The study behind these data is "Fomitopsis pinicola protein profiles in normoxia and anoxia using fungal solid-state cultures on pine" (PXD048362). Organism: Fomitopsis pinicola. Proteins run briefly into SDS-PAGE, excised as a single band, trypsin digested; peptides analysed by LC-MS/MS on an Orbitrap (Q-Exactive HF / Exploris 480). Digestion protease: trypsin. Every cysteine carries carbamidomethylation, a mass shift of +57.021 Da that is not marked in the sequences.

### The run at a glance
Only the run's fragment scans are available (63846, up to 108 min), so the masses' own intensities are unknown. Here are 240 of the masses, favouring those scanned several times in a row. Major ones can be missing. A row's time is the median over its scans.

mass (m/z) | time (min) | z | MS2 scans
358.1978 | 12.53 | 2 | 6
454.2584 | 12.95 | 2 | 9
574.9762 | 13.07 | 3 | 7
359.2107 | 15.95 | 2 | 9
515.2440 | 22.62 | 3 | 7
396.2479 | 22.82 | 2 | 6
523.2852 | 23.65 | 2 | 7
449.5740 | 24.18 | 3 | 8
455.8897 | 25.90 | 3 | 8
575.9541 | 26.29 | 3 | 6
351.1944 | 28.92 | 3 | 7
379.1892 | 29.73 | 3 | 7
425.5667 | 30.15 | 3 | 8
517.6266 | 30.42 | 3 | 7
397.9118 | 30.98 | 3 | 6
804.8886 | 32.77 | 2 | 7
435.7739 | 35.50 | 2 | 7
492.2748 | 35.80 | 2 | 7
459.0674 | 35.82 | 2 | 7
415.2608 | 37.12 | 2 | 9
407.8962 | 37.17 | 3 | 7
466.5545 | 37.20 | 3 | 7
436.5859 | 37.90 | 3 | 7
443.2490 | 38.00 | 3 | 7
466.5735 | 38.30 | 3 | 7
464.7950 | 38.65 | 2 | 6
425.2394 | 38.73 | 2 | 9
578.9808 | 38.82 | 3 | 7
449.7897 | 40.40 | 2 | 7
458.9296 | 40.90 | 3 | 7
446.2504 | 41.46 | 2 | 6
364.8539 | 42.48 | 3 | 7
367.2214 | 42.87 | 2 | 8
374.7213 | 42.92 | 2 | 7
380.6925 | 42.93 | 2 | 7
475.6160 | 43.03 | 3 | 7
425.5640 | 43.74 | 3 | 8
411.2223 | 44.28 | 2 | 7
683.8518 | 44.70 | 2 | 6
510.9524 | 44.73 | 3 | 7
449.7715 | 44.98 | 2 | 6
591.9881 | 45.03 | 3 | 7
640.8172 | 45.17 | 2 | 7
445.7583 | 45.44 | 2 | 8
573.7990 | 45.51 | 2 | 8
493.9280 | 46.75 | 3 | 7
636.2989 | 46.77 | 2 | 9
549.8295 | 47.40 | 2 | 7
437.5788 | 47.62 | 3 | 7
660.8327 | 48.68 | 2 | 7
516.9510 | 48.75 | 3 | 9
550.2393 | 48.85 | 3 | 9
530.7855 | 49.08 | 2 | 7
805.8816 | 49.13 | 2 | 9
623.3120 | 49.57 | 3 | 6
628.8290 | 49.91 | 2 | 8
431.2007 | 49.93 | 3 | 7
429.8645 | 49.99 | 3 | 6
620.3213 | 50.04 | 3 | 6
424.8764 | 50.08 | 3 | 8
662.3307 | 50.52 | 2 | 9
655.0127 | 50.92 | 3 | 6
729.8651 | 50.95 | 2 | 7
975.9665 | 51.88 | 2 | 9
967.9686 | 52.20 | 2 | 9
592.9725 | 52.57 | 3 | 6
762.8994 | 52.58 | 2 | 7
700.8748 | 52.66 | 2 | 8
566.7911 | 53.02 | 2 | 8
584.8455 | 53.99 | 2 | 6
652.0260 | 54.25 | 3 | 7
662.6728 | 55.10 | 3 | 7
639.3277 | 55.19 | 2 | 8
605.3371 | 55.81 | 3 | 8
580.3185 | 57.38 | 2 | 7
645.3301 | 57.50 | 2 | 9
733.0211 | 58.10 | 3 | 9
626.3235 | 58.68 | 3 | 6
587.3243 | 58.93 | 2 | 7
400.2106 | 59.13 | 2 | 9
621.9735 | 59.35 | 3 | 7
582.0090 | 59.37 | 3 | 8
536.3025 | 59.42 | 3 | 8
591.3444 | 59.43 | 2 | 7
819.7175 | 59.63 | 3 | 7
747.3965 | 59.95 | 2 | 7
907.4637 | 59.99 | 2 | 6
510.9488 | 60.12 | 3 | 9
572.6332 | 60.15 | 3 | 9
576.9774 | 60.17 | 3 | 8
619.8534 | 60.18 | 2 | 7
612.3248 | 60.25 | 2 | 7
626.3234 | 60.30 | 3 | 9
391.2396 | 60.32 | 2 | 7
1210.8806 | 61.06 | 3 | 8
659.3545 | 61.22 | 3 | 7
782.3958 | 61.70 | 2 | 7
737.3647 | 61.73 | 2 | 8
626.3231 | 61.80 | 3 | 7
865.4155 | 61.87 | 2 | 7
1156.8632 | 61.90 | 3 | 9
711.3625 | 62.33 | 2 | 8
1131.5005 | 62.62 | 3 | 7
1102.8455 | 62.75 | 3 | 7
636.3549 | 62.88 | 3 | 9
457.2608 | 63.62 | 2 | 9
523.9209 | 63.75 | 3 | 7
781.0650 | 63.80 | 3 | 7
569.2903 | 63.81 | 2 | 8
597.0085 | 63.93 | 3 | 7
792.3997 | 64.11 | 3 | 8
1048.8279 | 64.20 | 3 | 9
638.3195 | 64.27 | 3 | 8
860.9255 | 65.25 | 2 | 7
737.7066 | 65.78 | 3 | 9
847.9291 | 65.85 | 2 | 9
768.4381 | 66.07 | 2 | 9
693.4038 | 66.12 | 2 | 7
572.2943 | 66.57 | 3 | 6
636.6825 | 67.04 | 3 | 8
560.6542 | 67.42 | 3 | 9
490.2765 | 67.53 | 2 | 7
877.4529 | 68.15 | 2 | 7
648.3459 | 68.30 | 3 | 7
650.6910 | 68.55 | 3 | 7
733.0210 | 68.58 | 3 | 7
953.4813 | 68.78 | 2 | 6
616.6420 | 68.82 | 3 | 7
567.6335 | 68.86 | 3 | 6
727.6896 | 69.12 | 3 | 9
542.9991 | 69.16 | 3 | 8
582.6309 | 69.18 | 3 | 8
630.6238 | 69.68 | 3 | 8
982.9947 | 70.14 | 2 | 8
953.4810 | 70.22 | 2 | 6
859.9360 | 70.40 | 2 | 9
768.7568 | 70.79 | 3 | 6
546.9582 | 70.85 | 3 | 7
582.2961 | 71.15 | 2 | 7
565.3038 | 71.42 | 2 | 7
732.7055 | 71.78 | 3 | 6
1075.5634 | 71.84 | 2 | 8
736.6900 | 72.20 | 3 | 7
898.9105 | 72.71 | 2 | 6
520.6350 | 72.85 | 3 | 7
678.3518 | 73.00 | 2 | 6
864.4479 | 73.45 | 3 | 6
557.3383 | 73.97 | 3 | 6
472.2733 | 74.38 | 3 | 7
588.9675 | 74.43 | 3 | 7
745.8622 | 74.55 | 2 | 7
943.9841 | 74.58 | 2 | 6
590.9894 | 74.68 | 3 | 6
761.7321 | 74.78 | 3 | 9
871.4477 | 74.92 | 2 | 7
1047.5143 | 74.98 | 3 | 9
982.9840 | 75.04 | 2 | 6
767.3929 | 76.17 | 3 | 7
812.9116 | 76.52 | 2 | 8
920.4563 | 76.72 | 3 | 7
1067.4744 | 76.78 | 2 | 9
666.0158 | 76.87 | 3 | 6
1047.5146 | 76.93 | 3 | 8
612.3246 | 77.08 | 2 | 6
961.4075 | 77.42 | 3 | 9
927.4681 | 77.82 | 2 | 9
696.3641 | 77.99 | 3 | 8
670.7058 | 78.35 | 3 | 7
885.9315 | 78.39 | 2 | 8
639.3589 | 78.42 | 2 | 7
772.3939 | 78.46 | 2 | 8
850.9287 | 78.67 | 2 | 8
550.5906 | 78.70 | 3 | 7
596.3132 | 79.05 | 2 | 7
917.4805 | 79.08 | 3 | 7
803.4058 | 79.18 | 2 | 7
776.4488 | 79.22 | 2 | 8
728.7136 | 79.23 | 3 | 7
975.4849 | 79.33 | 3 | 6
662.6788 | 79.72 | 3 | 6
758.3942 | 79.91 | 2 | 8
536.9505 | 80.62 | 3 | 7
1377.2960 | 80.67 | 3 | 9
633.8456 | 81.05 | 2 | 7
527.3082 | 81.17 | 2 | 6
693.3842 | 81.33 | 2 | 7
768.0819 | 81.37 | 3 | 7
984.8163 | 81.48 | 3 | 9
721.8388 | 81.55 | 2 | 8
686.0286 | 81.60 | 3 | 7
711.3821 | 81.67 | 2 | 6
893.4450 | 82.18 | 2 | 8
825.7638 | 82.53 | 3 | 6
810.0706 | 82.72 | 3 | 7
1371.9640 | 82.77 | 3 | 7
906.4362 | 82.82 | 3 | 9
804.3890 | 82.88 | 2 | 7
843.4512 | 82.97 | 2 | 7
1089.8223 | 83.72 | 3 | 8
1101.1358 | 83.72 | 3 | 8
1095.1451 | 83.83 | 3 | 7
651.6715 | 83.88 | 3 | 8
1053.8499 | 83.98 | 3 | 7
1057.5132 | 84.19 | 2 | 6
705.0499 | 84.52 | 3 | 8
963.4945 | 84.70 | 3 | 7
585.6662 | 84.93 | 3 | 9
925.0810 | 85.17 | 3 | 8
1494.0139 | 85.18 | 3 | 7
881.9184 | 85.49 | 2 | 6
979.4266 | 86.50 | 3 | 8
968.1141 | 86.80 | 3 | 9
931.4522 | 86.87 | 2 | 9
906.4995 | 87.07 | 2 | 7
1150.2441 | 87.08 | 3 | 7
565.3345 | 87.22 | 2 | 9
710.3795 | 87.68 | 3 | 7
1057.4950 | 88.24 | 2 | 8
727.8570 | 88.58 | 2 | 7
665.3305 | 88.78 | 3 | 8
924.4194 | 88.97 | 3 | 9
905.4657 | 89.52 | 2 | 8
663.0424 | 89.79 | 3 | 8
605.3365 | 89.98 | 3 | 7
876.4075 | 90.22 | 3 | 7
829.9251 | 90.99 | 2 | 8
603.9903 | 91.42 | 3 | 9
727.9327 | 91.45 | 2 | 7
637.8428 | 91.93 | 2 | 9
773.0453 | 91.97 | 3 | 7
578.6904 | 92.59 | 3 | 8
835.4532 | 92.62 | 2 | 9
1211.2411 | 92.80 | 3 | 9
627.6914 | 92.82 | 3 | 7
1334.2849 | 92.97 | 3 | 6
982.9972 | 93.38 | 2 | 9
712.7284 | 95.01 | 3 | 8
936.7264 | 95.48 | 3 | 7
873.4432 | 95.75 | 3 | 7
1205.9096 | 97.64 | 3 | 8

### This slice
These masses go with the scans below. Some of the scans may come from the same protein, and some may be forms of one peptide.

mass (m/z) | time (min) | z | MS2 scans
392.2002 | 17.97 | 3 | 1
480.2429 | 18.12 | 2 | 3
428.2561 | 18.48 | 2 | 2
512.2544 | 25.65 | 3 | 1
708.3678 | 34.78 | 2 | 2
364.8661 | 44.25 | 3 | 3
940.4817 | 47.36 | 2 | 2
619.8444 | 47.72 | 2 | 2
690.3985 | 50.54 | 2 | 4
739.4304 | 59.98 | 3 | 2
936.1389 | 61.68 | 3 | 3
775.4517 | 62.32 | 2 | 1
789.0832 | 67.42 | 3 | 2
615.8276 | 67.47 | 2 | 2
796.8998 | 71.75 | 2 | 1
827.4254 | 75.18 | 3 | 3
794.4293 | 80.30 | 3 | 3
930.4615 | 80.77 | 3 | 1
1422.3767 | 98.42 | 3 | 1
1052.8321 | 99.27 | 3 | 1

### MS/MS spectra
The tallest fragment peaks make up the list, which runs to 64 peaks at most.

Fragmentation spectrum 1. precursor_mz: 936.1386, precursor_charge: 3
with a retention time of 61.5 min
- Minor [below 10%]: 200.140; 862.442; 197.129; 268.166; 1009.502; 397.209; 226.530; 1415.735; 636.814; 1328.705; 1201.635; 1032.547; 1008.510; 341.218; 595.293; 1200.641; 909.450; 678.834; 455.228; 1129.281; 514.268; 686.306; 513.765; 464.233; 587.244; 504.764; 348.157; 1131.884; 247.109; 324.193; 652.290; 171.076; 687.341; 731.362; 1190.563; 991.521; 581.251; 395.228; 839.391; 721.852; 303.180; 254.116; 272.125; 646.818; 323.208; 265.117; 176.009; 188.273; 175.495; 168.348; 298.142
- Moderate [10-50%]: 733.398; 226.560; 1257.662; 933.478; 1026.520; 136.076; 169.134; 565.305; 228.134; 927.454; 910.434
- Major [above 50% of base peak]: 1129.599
Putative peptide: QVIASQDNAVYTTSAGAPVAEPYAVQR, probability 99%
From: Catalase (FOMPIDRAFT_1147363, S8E811, Fomitopsis schrenkii)
Interpreted peaks: 136.076 [Imm-Y], 169.134 [int(PV-CO)], 197.129 [int(PV)], 200.140 [a2], 228.134 [b2], 247.109 [int(YT-H2O)], 265.117 [int(YT)], 268.166 [int(APV)], 298.142 [int(AEP)], 303.180 [y2], 323.208 [b3-H2O], 324.193 [b3-NH3], 341.218 [b3], 395.228 [b4-NH3], 397.209 [int(PVAE)], 565.305 [y10(2+)], 733.398 [y6], 839.391 [b8-NH3], 862.442 [y7], 909.450 [b9-H2O], 910.434 [b9-NH3], 927.454 [b9], 933.478 [y8], 1008.510 [b10-H2O], 1009.502 [b10-NH3], 1026.520 [b10], 1032.547 [y9], 1129.599 [y10], 1200.641 [y11], 1201.635 [y11 isotope], 1257.662 [y12], 1328.705 [y13], 1415.735 [y14]

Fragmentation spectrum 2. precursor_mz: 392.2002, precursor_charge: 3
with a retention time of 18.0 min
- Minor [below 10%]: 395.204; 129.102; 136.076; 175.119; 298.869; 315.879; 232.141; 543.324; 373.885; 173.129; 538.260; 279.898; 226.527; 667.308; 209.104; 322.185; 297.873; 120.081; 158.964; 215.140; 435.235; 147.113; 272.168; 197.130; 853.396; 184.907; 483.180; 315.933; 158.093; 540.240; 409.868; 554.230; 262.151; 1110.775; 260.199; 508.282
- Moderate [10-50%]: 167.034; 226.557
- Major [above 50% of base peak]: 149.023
Putative peptide: IAHSEEIYGR, probability 90%
From: Methyltransferase domain-containing protein (FOMPIDRAFT_1025528, S8FBW1, Fomitopsis schrenkii)
Interpreted peaks: 136.076 [Imm-Y], 158.093 [y1-NH3], 175.119 [y1], 232.141 [y2], 322.185 [b3], 395.204 [y3], 508.282 [y4], 538.260 [b5], 667.308 [b6], 853.396 [y7]

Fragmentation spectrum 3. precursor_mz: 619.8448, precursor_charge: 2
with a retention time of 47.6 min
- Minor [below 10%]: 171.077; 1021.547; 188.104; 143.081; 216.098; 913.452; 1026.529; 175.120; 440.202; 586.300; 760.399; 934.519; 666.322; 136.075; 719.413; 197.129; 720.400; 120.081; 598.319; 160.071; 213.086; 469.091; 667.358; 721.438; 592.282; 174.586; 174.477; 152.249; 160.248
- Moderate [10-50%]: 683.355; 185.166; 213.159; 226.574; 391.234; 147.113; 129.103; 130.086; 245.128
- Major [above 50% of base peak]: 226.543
Putative peptide: VLLTEPPMNPK, probability 99%
From: Actin-related protein 2 (FOMPIDRAFT_1117116, S8ED70, Fomitopsis schrenkii)
Interpreted peaks: 129.103 [y1-H2O], 130.086 [y1-NH3], 147.113 [y1], 185.166 [a2], 213.159 [b2], 586.300 [y5], 666.322 [y6-NH3], 683.355 [y6], 913.452 [y8], 1026.529 [y9]

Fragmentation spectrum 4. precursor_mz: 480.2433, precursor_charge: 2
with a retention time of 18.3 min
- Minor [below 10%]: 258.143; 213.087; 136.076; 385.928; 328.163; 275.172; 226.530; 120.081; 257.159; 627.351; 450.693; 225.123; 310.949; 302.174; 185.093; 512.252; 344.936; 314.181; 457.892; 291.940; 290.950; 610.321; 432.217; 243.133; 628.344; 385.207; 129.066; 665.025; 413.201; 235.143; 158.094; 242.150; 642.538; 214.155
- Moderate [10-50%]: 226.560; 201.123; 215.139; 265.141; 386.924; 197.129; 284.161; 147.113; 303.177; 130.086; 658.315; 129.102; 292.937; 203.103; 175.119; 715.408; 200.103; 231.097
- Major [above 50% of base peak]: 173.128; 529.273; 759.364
Putative peptide: SLTEPEAGR, probability 99%
From: Catalase (FOMPIDRAFT_1147363, S8E811, Fomitopsis schrenkii)
Interpreted peaks: 129.066 [int(AG)], 158.094 [y1-NH3], 173.128 [a2], 175.119 [y1], 197.129 [int(LT-H2O)], 201.123 [b2], 203.103 [int(TE-CO)], 213.087 [int(TE-H2O)], 215.139 [int(LT)], 231.097 [int(TE)], 265.141 [y5(2+)], 284.161 [b3-H2O], 302.174 [b3], 303.177 [y3], 413.201 [b4-H2O], 432.217 [y4], 512.252 [y5-NH3], 529.273 [y5], 658.315 [y6], 759.364 [y7]

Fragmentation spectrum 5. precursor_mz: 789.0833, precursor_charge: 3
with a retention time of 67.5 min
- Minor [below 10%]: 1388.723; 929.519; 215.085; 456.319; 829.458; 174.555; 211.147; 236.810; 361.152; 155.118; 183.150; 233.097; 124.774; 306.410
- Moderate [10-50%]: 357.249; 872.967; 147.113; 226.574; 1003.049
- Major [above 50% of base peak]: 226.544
Putative peptide: GAMTFISQGARPNYQSSLVPLK, probability 90%
From: Catalase (FOMPIDRAFT_1147363, S8E811, Fomitopsis schrenkii)
Interpreted peaks: 147.113 [y1], 215.085 [int(MT-H2O)], 233.097 [int(MT)], 357.249 [y3], 361.152 [b4], 456.319 [y4], 829.458 [y15(2+)], 872.967 [y16(2+)], 929.519 [y17(2+)], 1003.049 [y18(2+)]

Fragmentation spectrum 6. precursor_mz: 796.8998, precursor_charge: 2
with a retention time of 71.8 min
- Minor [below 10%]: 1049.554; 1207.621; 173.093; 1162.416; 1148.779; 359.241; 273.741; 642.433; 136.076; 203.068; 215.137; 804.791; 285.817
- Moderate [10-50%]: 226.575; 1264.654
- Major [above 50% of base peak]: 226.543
Putative peptide: AEQGSADEYLAVLAR, probability 90%
From: Nuclear pore complex protein Nup85 (FOMPIDRAFT_148803, S8FIF6, Fomitopsis schrenkii)
Interpreted peaks: 136.076 [Imm-Y], 173.093 [a2], 359.241 [y3], 642.433 [y6], 1049.554 [y9], 1207.621 [y11], 1264.654 [y12]

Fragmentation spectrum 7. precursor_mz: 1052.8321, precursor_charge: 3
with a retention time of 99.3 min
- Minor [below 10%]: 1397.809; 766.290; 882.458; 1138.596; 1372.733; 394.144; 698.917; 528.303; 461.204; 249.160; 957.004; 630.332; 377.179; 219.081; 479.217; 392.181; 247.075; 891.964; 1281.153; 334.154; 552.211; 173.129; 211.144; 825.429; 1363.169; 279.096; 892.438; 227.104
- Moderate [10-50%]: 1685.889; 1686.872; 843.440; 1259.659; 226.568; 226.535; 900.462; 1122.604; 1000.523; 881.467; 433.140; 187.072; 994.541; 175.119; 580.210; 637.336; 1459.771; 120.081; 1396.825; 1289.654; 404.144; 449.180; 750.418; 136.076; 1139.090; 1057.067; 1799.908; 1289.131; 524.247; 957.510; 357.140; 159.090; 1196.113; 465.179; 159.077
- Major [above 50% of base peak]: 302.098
Putative peptide: DADMFWDYLSLNPESIHQIMILFSDR, probability 99%
From: Catalase (FOMPIDRAFT_1147363, S8E811, Fomitopsis schrenkii)
Interpreted peaks: 120.081 [Imm-F], 136.076 [Imm-Y], 159.077 [a2], 159.090 [Imm-W], 175.119 [y1], 187.072 [b2], 219.081 [int(DM-CO)], 227.104 [int(PE)], 247.075 [int(DM)], 279.096 [int(DY)], 302.098 [b3], 334.154 [int(FW)], 377.179 [y3], 392.181 [int(DYL)], 394.144 [int(DMF)], 433.140 [b4], 449.180 [int(FWD)], 465.179 [int(WDY)], 479.217 [int(DYLS)], 524.247 [y4], 552.211 [a5], 580.210 [b5], 630.332 [y10(2+)], 637.336 [y5], 750.418 [y6], 766.290 [b6], 843.440 [y14(2+)], 881.467 [y7], 900.462 [y15(2+)], 957.004 [y16(2+)], 957.510 [y16(2+) isotope], 994.541 [y8], 1000.523 [y17(2+)], 1057.067 [y18(2+)], 1122.604 [y9], 1138.596 [y19(2+)], 1139.090 [y19(2+) isotope], 1196.113 [y20(2+)], 1259.659 [y10], 1289.131 [y21(2+)], 1372.733 [y11], 1459.771 [y12], 1685.889 [y14], 1799.908 [y15]

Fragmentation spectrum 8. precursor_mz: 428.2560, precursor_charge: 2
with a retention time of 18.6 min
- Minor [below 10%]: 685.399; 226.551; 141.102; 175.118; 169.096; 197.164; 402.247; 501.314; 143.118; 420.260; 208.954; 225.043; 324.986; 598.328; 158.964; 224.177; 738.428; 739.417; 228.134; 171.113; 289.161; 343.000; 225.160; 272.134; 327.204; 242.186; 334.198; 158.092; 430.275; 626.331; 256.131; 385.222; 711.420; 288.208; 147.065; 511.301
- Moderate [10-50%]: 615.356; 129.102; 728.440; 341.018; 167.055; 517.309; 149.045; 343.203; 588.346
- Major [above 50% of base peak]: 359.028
Putative peptide: VAPASAAIR, probability 99%
From: Catalase (FOMPIDRAFT_1147363, S8E811, Fomitopsis schrenkii)
Interpreted peaks: 143.118 [a2], 158.092 [y1-NH3], 171.113 [b2], 175.118 [y1], 334.198 [y7-H2O(2+)], 343.203 [y7(2+)], 430.275 [y4], 517.309 [y5], 588.346 [y6], 685.399 [y7], 738.428 [y8-H2O]

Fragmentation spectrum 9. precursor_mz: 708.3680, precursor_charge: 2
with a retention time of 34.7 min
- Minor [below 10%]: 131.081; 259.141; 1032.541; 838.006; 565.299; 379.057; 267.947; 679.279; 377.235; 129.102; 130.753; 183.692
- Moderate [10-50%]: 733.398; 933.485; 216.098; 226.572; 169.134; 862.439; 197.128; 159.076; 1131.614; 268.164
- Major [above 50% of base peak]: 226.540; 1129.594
Relative to scan 1, this peptide measures about 1390.67 Da lighter. Recurring here: scan 1's y6, y7, y8, y9, y10 and y10(2+).
Putative peptide: SAGAPVAEPYAVQR, probability 99%
From: Catalase (FOMPIDRAFT_1147363, S8E811, Fomitopsis schrenkii)
Interpreted peaks: 131.081 [a2], 159.076 [b2], 169.134 [int(PV-CO)], 197.128 [int(PV)], 216.098 [b3], 268.164 [int(APV)], 565.299 [y10(2+)], 733.398 [y6], 862.439 [y7], 933.485 [y8], 1032.541 [y9], 1129.594 [y10]

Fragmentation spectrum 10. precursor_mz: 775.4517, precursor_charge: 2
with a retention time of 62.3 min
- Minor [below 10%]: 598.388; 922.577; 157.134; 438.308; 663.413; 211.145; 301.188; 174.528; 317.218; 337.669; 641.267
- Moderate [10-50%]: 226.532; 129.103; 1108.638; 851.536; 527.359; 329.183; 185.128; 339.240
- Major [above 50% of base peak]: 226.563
Putative peptide: IASGIGEAPGVAPLKVA, probability 99%
From: Catalase (FOMPIDRAFT_1147363, S8E811, Fomitopsis schrenkii)
Interpreted peaks: 157.134 [a2], 185.128 [b2], 301.188 [a4], 317.218 [y3], 329.183 [b4], 339.240 [int(PLK)], 438.308 [int(PLKV)], 527.359 [y5], 598.388 [y6], 851.536 [y9], 922.577 [y10], 1108.638 [y12]

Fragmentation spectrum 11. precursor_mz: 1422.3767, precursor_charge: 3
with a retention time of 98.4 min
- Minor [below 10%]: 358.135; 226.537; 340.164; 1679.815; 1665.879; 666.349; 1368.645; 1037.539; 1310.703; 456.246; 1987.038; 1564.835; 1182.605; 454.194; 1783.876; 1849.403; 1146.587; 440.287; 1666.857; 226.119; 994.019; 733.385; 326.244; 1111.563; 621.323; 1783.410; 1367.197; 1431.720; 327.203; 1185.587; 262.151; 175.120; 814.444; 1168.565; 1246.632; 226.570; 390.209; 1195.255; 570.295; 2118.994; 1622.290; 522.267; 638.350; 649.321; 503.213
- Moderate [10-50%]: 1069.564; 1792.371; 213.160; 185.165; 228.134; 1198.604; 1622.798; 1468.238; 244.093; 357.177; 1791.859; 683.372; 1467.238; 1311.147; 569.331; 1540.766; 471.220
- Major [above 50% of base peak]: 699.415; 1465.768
Putative peptide: LVLNENPQNYFAEIEQAAFSPSHTVPGIEPSADPVLQSR, probability 99%
From: Catalase (FOMPIDRAFT_1147363, S8E811, Fomitopsis schrenkii)
Interpreted peaks: 175.120 [y1], 185.165 [a2], 213.160 [b2], 226.119 [int(PQ)], 228.134 [int(LN)], 244.093 [int(NE)], 262.151 [y2], 326.244 [b3], 327.203 [int(VLN)], 340.164 [int(NPQ)], 357.177 [int(LNE)], 358.135 [int(NEN)], 390.209 [y3], 440.287 [b4], 456.246 [int(VLNE)], 471.220 [int(LNEN)], 522.267 [int(PSHTV)], 569.331 [b5], 666.349 [b6-NH3], 683.372 [b6], 699.415 [y6], 733.385 [y14(2+)], 814.444 [y7], 994.019 [y19(2+)], 1037.539 [y20(2+)], 1069.564 [y10], 1146.587 [y22(2+)], 1168.565 [b10-NH3], 1185.587 [b10], 1198.604 [y11], 1367.197 [y26(2+)], 1431.720 [y27(2+)], 1465.768 [y14], 1467.238 [y28(2+)], 1540.766 [y29(2+)], 1564.835 [y15], 1622.290 [y30(2+)], 1622.798 [y30(2+) isotope], 1665.879 [y16], 1783.876 [b33(2+)], 1987.038 [y19]

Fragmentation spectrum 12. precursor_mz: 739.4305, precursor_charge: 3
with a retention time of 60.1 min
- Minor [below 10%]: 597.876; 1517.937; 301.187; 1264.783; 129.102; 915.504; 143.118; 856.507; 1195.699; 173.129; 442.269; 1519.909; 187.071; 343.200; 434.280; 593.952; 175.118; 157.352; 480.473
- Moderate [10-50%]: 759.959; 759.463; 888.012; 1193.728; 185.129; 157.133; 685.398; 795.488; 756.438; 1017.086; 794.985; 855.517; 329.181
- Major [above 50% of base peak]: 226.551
Against scan 10, the neutral mass is about 666.38 Da heavier. Recurring here: scan 10's b2 and b4. Shifted by that mass: that scan's y5 to 1193.728 (y12 here), y6 to 1264.783 (y13 here), y9 to 1517.937 (y16 here).
Putative peptide: IASGIGEAPGVAPLKVAPASAAIR, probability 90%
From: Catalase (FOMPIDRAFT_1147363, S8E811, Fomitopsis schrenkii)
Interpreted peaks: 157.133 [a2], 175.118 [y1], 185.129 [b2], 187.071 [int(GE)], 301.187 [a4], 329.181 [b4], 343.200 [y7(2+)], 442.269 [b5], 685.398 [y7], 756.438 [y8], 759.463 [y16(2+)], 759.959 [y16(2+) isotope], 794.985 [y17(2+)], 795.488 [y17(2+) isotope], 855.517 [y9], 888.012 [y19(2+)], 1193.728 [y12], 1264.783 [y13], 1517.937 [y16]

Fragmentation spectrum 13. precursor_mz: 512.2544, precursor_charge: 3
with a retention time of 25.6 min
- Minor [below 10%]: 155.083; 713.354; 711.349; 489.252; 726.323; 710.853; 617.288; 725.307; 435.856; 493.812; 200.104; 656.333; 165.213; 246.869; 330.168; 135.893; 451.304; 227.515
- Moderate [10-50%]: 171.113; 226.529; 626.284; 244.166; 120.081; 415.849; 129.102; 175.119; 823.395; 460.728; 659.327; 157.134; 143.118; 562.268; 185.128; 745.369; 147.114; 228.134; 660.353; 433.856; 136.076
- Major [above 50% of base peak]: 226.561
Putative peptide: LGLGAADSHGPADEPK, probability 90%
From: Methyltransferase domain-containing protein (FOMPIDRAFT_1025528, S8FBW1, Fomitopsis schrenkii)
Interpreted peaks: 129.102 [y1-H2O], 143.118 [a2], 147.114 [y1], 171.113 [b2], 200.104 [int(GAA)], 228.134 [int(GLG)], 244.166 [y2], 562.268 [y11(2+)], 617.288 [y13-H2O(2+)], 626.284 [y13(2+)], 656.333 [y6], 711.349 [y15(2+)], 713.354 [y7]

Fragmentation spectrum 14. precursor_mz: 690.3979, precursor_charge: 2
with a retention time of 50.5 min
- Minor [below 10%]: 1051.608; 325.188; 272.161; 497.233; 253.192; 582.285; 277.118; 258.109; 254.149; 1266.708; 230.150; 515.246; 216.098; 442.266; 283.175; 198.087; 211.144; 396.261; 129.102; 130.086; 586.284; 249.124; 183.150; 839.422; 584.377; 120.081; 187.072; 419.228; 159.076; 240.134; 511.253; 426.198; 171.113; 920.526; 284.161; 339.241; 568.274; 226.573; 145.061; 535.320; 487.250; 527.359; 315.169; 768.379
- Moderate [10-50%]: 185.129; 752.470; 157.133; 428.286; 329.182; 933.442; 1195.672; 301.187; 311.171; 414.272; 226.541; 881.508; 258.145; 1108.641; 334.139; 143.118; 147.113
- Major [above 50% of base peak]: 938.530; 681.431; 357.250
Compared with scan 10, the neutral mass is about 170.11 Da lighter. The peaks in common include scan 10's b2 and b4. Shifted by that mass: scan 10's y3 to 147.113 (y1 here), y5 to 357.250 (y3 here), y6 to 428.286 (y4 here), y9 to 681.431 (y7 here), y10 to 752.470 (y8 here).
Putative peptide: IASGIGEAPGVAPLK, probability 99%
From: Catalase (FOMPIDRAFT_1147363, S8E811, Fomitopsis schrenkii)
Interpreted peaks: 129.102 [y1-H2O], 130.086 [y1-NH3], 143.118 [int(GI-CO)], 145.061 [int(SG)], 147.113 [y1], 157.133 [a2], 159.076 [int(AS)], 171.113 [int(GI)], 183.150 [int(PL-CO)], 185.129 [b2], 187.072 [int(GE)], 198.087 [int(ASG-H2O)], 211.144 [int(PL)], 216.098 [int(ASG)], 240.134 [int(SGI-H2O)], 254.149 [b3-H2O], 258.109 [int(GEA)], 258.145 [int(SGI)], 272.161 [b3], 301.187 [a4], 311.171 [b4-H2O], 315.169 [int(SGIG)], 325.188 [int(APGV)], 329.182 [b4], 339.241 [y3-H2O], 357.250 [y3], 414.272 [a5], 428.286 [y4], 442.266 [b5], 527.359 [y5], 535.320 [int(PGVAPL)], 584.377 [y6], 681.431 [y7], 752.470 [y8], 881.508 [y9], 920.526 [y10-H2O], 938.530 [y10], 1051.608 [y11], 1108.641 [y12], 1195.672 [y13], 1266.708 [y14]

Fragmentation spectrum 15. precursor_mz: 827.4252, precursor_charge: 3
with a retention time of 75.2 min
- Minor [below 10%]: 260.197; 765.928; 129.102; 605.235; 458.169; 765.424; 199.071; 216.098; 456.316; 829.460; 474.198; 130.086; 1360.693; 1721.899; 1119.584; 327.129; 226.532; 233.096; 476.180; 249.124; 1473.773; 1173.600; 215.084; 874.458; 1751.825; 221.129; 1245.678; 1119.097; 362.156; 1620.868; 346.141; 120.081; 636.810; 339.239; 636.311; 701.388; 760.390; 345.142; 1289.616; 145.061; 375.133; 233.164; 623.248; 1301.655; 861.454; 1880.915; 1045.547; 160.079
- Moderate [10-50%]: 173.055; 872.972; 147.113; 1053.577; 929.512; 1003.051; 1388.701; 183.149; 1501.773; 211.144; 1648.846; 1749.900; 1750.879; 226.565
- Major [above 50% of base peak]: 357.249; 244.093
Compared with scan 5, this peptide measures about 115.03 Da heavier. Recurring here: that scan's y1, y3, y4, y15(2+), y16(2+), y17(2+) and y18(2+). Moved by the same mass: that scan's b4 to 476.180 (b5 here).
Putative peptide: DGAMTFISQGARPNYQSSLVPLK, probability 99%
From: Catalase (FOMPIDRAFT_1147363, S8E811, Fomitopsis schrenkii)
Interpreted peaks: 120.081 [Imm-F], 129.102 [y1-H2O], 130.086 [y1-NH3], 145.061 [a2], 147.113 [y1], 173.055 [b2], 183.149 [int(PL-CO)], 211.144 [int(PL)], 215.084 [int(MT-H2O)], 216.098 [a3], 221.129 [int(TF-CO)], 233.096 [int(MT)], 244.093 [b3], 249.124 [int(TF)], 260.197 [y2], 339.239 [y3-H2O], 357.249 [y3], 375.133 [b4], 456.316 [y4], 458.169 [b5-H2O], 476.180 [b5], 605.235 [b6-H2O], 623.248 [b6], 765.424 [y14(2+)], 765.928 [y14(2+) isotope], 829.460 [y15(2+)], 872.972 [y16(2+)], 929.512 [y17(2+)], 1003.051 [y18(2+)], 1053.577 [y19(2+)], 1119.097 [y20(2+)], 1245.678 [y11]

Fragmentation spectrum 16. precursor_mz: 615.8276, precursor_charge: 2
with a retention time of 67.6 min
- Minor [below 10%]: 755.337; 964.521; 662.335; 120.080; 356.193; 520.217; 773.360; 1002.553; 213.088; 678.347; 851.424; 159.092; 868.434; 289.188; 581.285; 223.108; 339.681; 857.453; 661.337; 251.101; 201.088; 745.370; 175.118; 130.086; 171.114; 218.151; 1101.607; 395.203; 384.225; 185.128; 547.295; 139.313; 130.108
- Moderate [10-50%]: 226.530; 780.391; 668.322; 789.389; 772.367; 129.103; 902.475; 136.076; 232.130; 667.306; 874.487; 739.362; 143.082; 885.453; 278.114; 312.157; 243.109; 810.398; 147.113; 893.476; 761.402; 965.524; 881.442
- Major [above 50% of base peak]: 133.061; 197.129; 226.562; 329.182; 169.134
Putative peptide: LGVNYNQLPVN, probability 99%
From: Catalase (FOMPIDRAFT_1147363, S8E811, Fomitopsis schrenkii)
Interpreted peaks: 133.061 [y1], 136.076 [Imm-Y], 171.114 [b2], 232.130 [y2], 312.157 [y3-NH3], 329.182 [y3], 356.193 [int(NQL)], 384.225 [b4], 520.217 [int(NYNQ)], 547.295 [b5], 661.337 [b6], 772.367 [b7-NH3], 789.389 [b7], 885.453 [b8-NH3], 902.475 [b8]

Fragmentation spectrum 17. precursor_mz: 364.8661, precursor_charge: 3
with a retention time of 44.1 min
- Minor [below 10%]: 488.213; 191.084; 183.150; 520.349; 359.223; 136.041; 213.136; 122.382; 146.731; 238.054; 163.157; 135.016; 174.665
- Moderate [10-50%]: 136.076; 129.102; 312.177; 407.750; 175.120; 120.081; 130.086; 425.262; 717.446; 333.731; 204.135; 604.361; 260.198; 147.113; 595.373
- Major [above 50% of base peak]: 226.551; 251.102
Putative peptide: DYPLRPFGK, probability 99%
From: Catalase (FOMPIDRAFT_1147363, S8E811, Fomitopsis schrenkii)
Interpreted peaks: 120.081 [Imm-F], 129.102 [y1-H2O], 130.086 [y1-NH3], 136.076 [Imm-Y], 147.113 [y1], 204.135 [y2], 251.102 [a2], 359.223 [y6(2+)], 407.750 [y7(2+)], 604.361 [y5], 717.446 [y6]

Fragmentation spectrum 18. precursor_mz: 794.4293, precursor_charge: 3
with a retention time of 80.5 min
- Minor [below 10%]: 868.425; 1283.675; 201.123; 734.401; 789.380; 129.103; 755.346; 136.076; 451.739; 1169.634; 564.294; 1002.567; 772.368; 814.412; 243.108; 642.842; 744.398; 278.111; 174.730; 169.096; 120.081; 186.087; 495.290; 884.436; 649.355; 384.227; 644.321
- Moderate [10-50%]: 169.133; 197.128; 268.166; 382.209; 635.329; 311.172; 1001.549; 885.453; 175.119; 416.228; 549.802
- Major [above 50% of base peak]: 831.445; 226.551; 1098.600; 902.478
Relative to scan 16, this peptide measures about 1150.63 Da heavier. Shared peaks include that scan's b4, b7 and b8.
Putative peptide: LGVNYNQLPVNAPVAPVANFQR, probability 99%
From: Catalase (FOMPIDRAFT_1147363, S8E811, Fomitopsis schrenkii)
Interpreted peaks: 120.081 [Imm-F], 136.076 [Imm-Y], 169.096 [int(AP)], 169.133 [int(PV-CO)], 175.119 [y1], 186.087 [int(NA)], 197.128 [int(PV)], 243.108 [int(NQ)], 268.166 [int(APV)], 311.172 [int(PVN)], 382.209 [int(PVNA)], 384.227 [b4], 416.228 [y7(2+)], 451.739 [y8(2+)], 549.802 [y10(2+)], 564.294 [y4], 635.329 [y5], 734.401 [y6], 772.368 [b7-NH3], 789.380 [b7], 814.412 [y7-NH3], 831.445 [y7], 885.453 [b8-NH3], 902.478 [b8], 1001.549 [y9], 1098.600 [b10], 1169.634 [y11], 1283.675 [b12]

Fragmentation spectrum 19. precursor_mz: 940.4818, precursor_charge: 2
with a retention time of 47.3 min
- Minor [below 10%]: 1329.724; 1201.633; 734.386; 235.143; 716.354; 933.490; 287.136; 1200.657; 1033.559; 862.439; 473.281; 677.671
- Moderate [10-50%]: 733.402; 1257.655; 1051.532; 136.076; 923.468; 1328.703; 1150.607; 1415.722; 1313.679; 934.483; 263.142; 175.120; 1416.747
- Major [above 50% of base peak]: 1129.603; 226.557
Compared with scan 9, the neutral mass is about 464.23 Da heavier. Shared peaks include scan 9's y6, y7, y8 and y10.
Putative peptide: VYTTSAGAPVAEPYAVQR, probability 99%
From: Catalase (FOMPIDRAFT_1147363, S8E811, Fomitopsis schrenkii)
Interpreted peaks: 136.076 [Imm-Y], 175.120 [y1], 235.143 [a2], 263.142 [b2], 287.136 [int(SAGA)], 473.281 [y4], 733.402 [y6], 862.439 [y7], 933.490 [y8], 1129.603 [y10], 1200.657 [y11], 1257.655 [y12], 1328.703 [y13], 1415.722 [y14]

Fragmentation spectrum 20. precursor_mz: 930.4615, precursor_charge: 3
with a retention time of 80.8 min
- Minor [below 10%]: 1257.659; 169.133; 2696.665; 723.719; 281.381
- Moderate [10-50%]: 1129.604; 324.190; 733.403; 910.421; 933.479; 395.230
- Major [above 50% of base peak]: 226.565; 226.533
Relative to scan 1, the neutral mass is about 17.03 Da lighter. The peaks in common include scan 1's y6, y8, y10 and y12. Shifted by that mass: scan 1's b3 to 324.190, b9 to 910.421.
Putative peptide: [Gln->pyro-Glu]-QVIASQDNAVYTTSAGAPVAEPYAVQR, probability 90%
From: Catalase (FOMPIDRAFT_1147363, S8E811, Fomitopsis schrenkii)
Interpreted peaks: 324.190 [b3], 395.230 [b4], 733.403 [y6], 910.421 [b9], 933.479 [y8], 1129.604 [y10], 1257.659 [y12]

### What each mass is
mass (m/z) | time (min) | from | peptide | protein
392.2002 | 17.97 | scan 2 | IAHSEEIYGR | Methyltransferase domain-containing protein (S8FBW1)
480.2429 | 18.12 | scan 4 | SLTEPEAGR | Catalase (S8E811)
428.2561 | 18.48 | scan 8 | VAPASAAIR | Catalase (S8E811)
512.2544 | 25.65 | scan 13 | LGLGAADSHGPADEPK | Methyltransferase domain-containing protein (S8FBW1)
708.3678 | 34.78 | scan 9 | SAGAPVAEPYAVQR | Catalase (S8E811)
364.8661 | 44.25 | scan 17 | DYPLRPFGK | Catalase (S8E811)
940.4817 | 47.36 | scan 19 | VYTTSAGAPVAEPYAVQR | Catalase (S8E811)
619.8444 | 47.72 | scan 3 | VLLTEPPMNPK | Actin-related protein 2 (S8ED70)
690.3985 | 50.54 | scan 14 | IASGIGEAPGVAPLK | Catalase (S8E811)
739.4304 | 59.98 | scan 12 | IASGIGEAPGVAPLKVAPASAAIR | Catalase (S8E811)
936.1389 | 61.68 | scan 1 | QVIASQDNAVYTTSAGAPVAEPYAVQR | Catalase (S8E811)
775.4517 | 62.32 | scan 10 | IASGIGEAPGVAPLKVA | Catalase (S8E811)
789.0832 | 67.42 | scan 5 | GAMTFISQGARPNYQSSLVPLK | Catalase (S8E811)
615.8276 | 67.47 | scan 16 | LGVNYNQLPVN | Catalase (S8E811)
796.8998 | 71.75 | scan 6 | AEQGSADEYLAVLAR | Nuclear pore complex protein Nup85 (S8FIF6)
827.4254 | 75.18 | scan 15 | DGAMTFISQGARPNYQSSLVPLK | Catalase (S8E811)
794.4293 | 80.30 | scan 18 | LGVNYNQLPVNAPVAPVANFQR | Catalase (S8E811)
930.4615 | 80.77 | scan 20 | [Gln->pyro-Glu]-QVIASQDNAVYTTSAGAPVAEPYAVQR | Catalase (S8E811)
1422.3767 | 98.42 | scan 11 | LVLNENPQNYFAEIEQAAFSPSHTVPGIEPSADPVLQSR | Catalase (S8E811)
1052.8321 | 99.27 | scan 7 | DADMFWDYLSLNPESIHQIMILFSDR | Catalase (S8E811)

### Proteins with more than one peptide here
- Scans 1, 4, 5, 7, 8, 9, 10, 11, 12, 14, 15, 16, 17, 18, 19 and 20: 15 peptides of Catalase (FOMPIDRAFT_1147363, S8E811, Fomitopsis schrenkii). These scans cover residues 5-31, 166-191, 232-240, 295-342, 354-398 and 482-505 of its 512 residues.
- Scans 2 and 13: 2 peptides of Methyltransferase domain-containing protein (FOMPIDRAFT_1025528, S8FBW1, Fomitopsis schrenkii). These scans cover residues 56-65 and 191-206 of its 371 residues.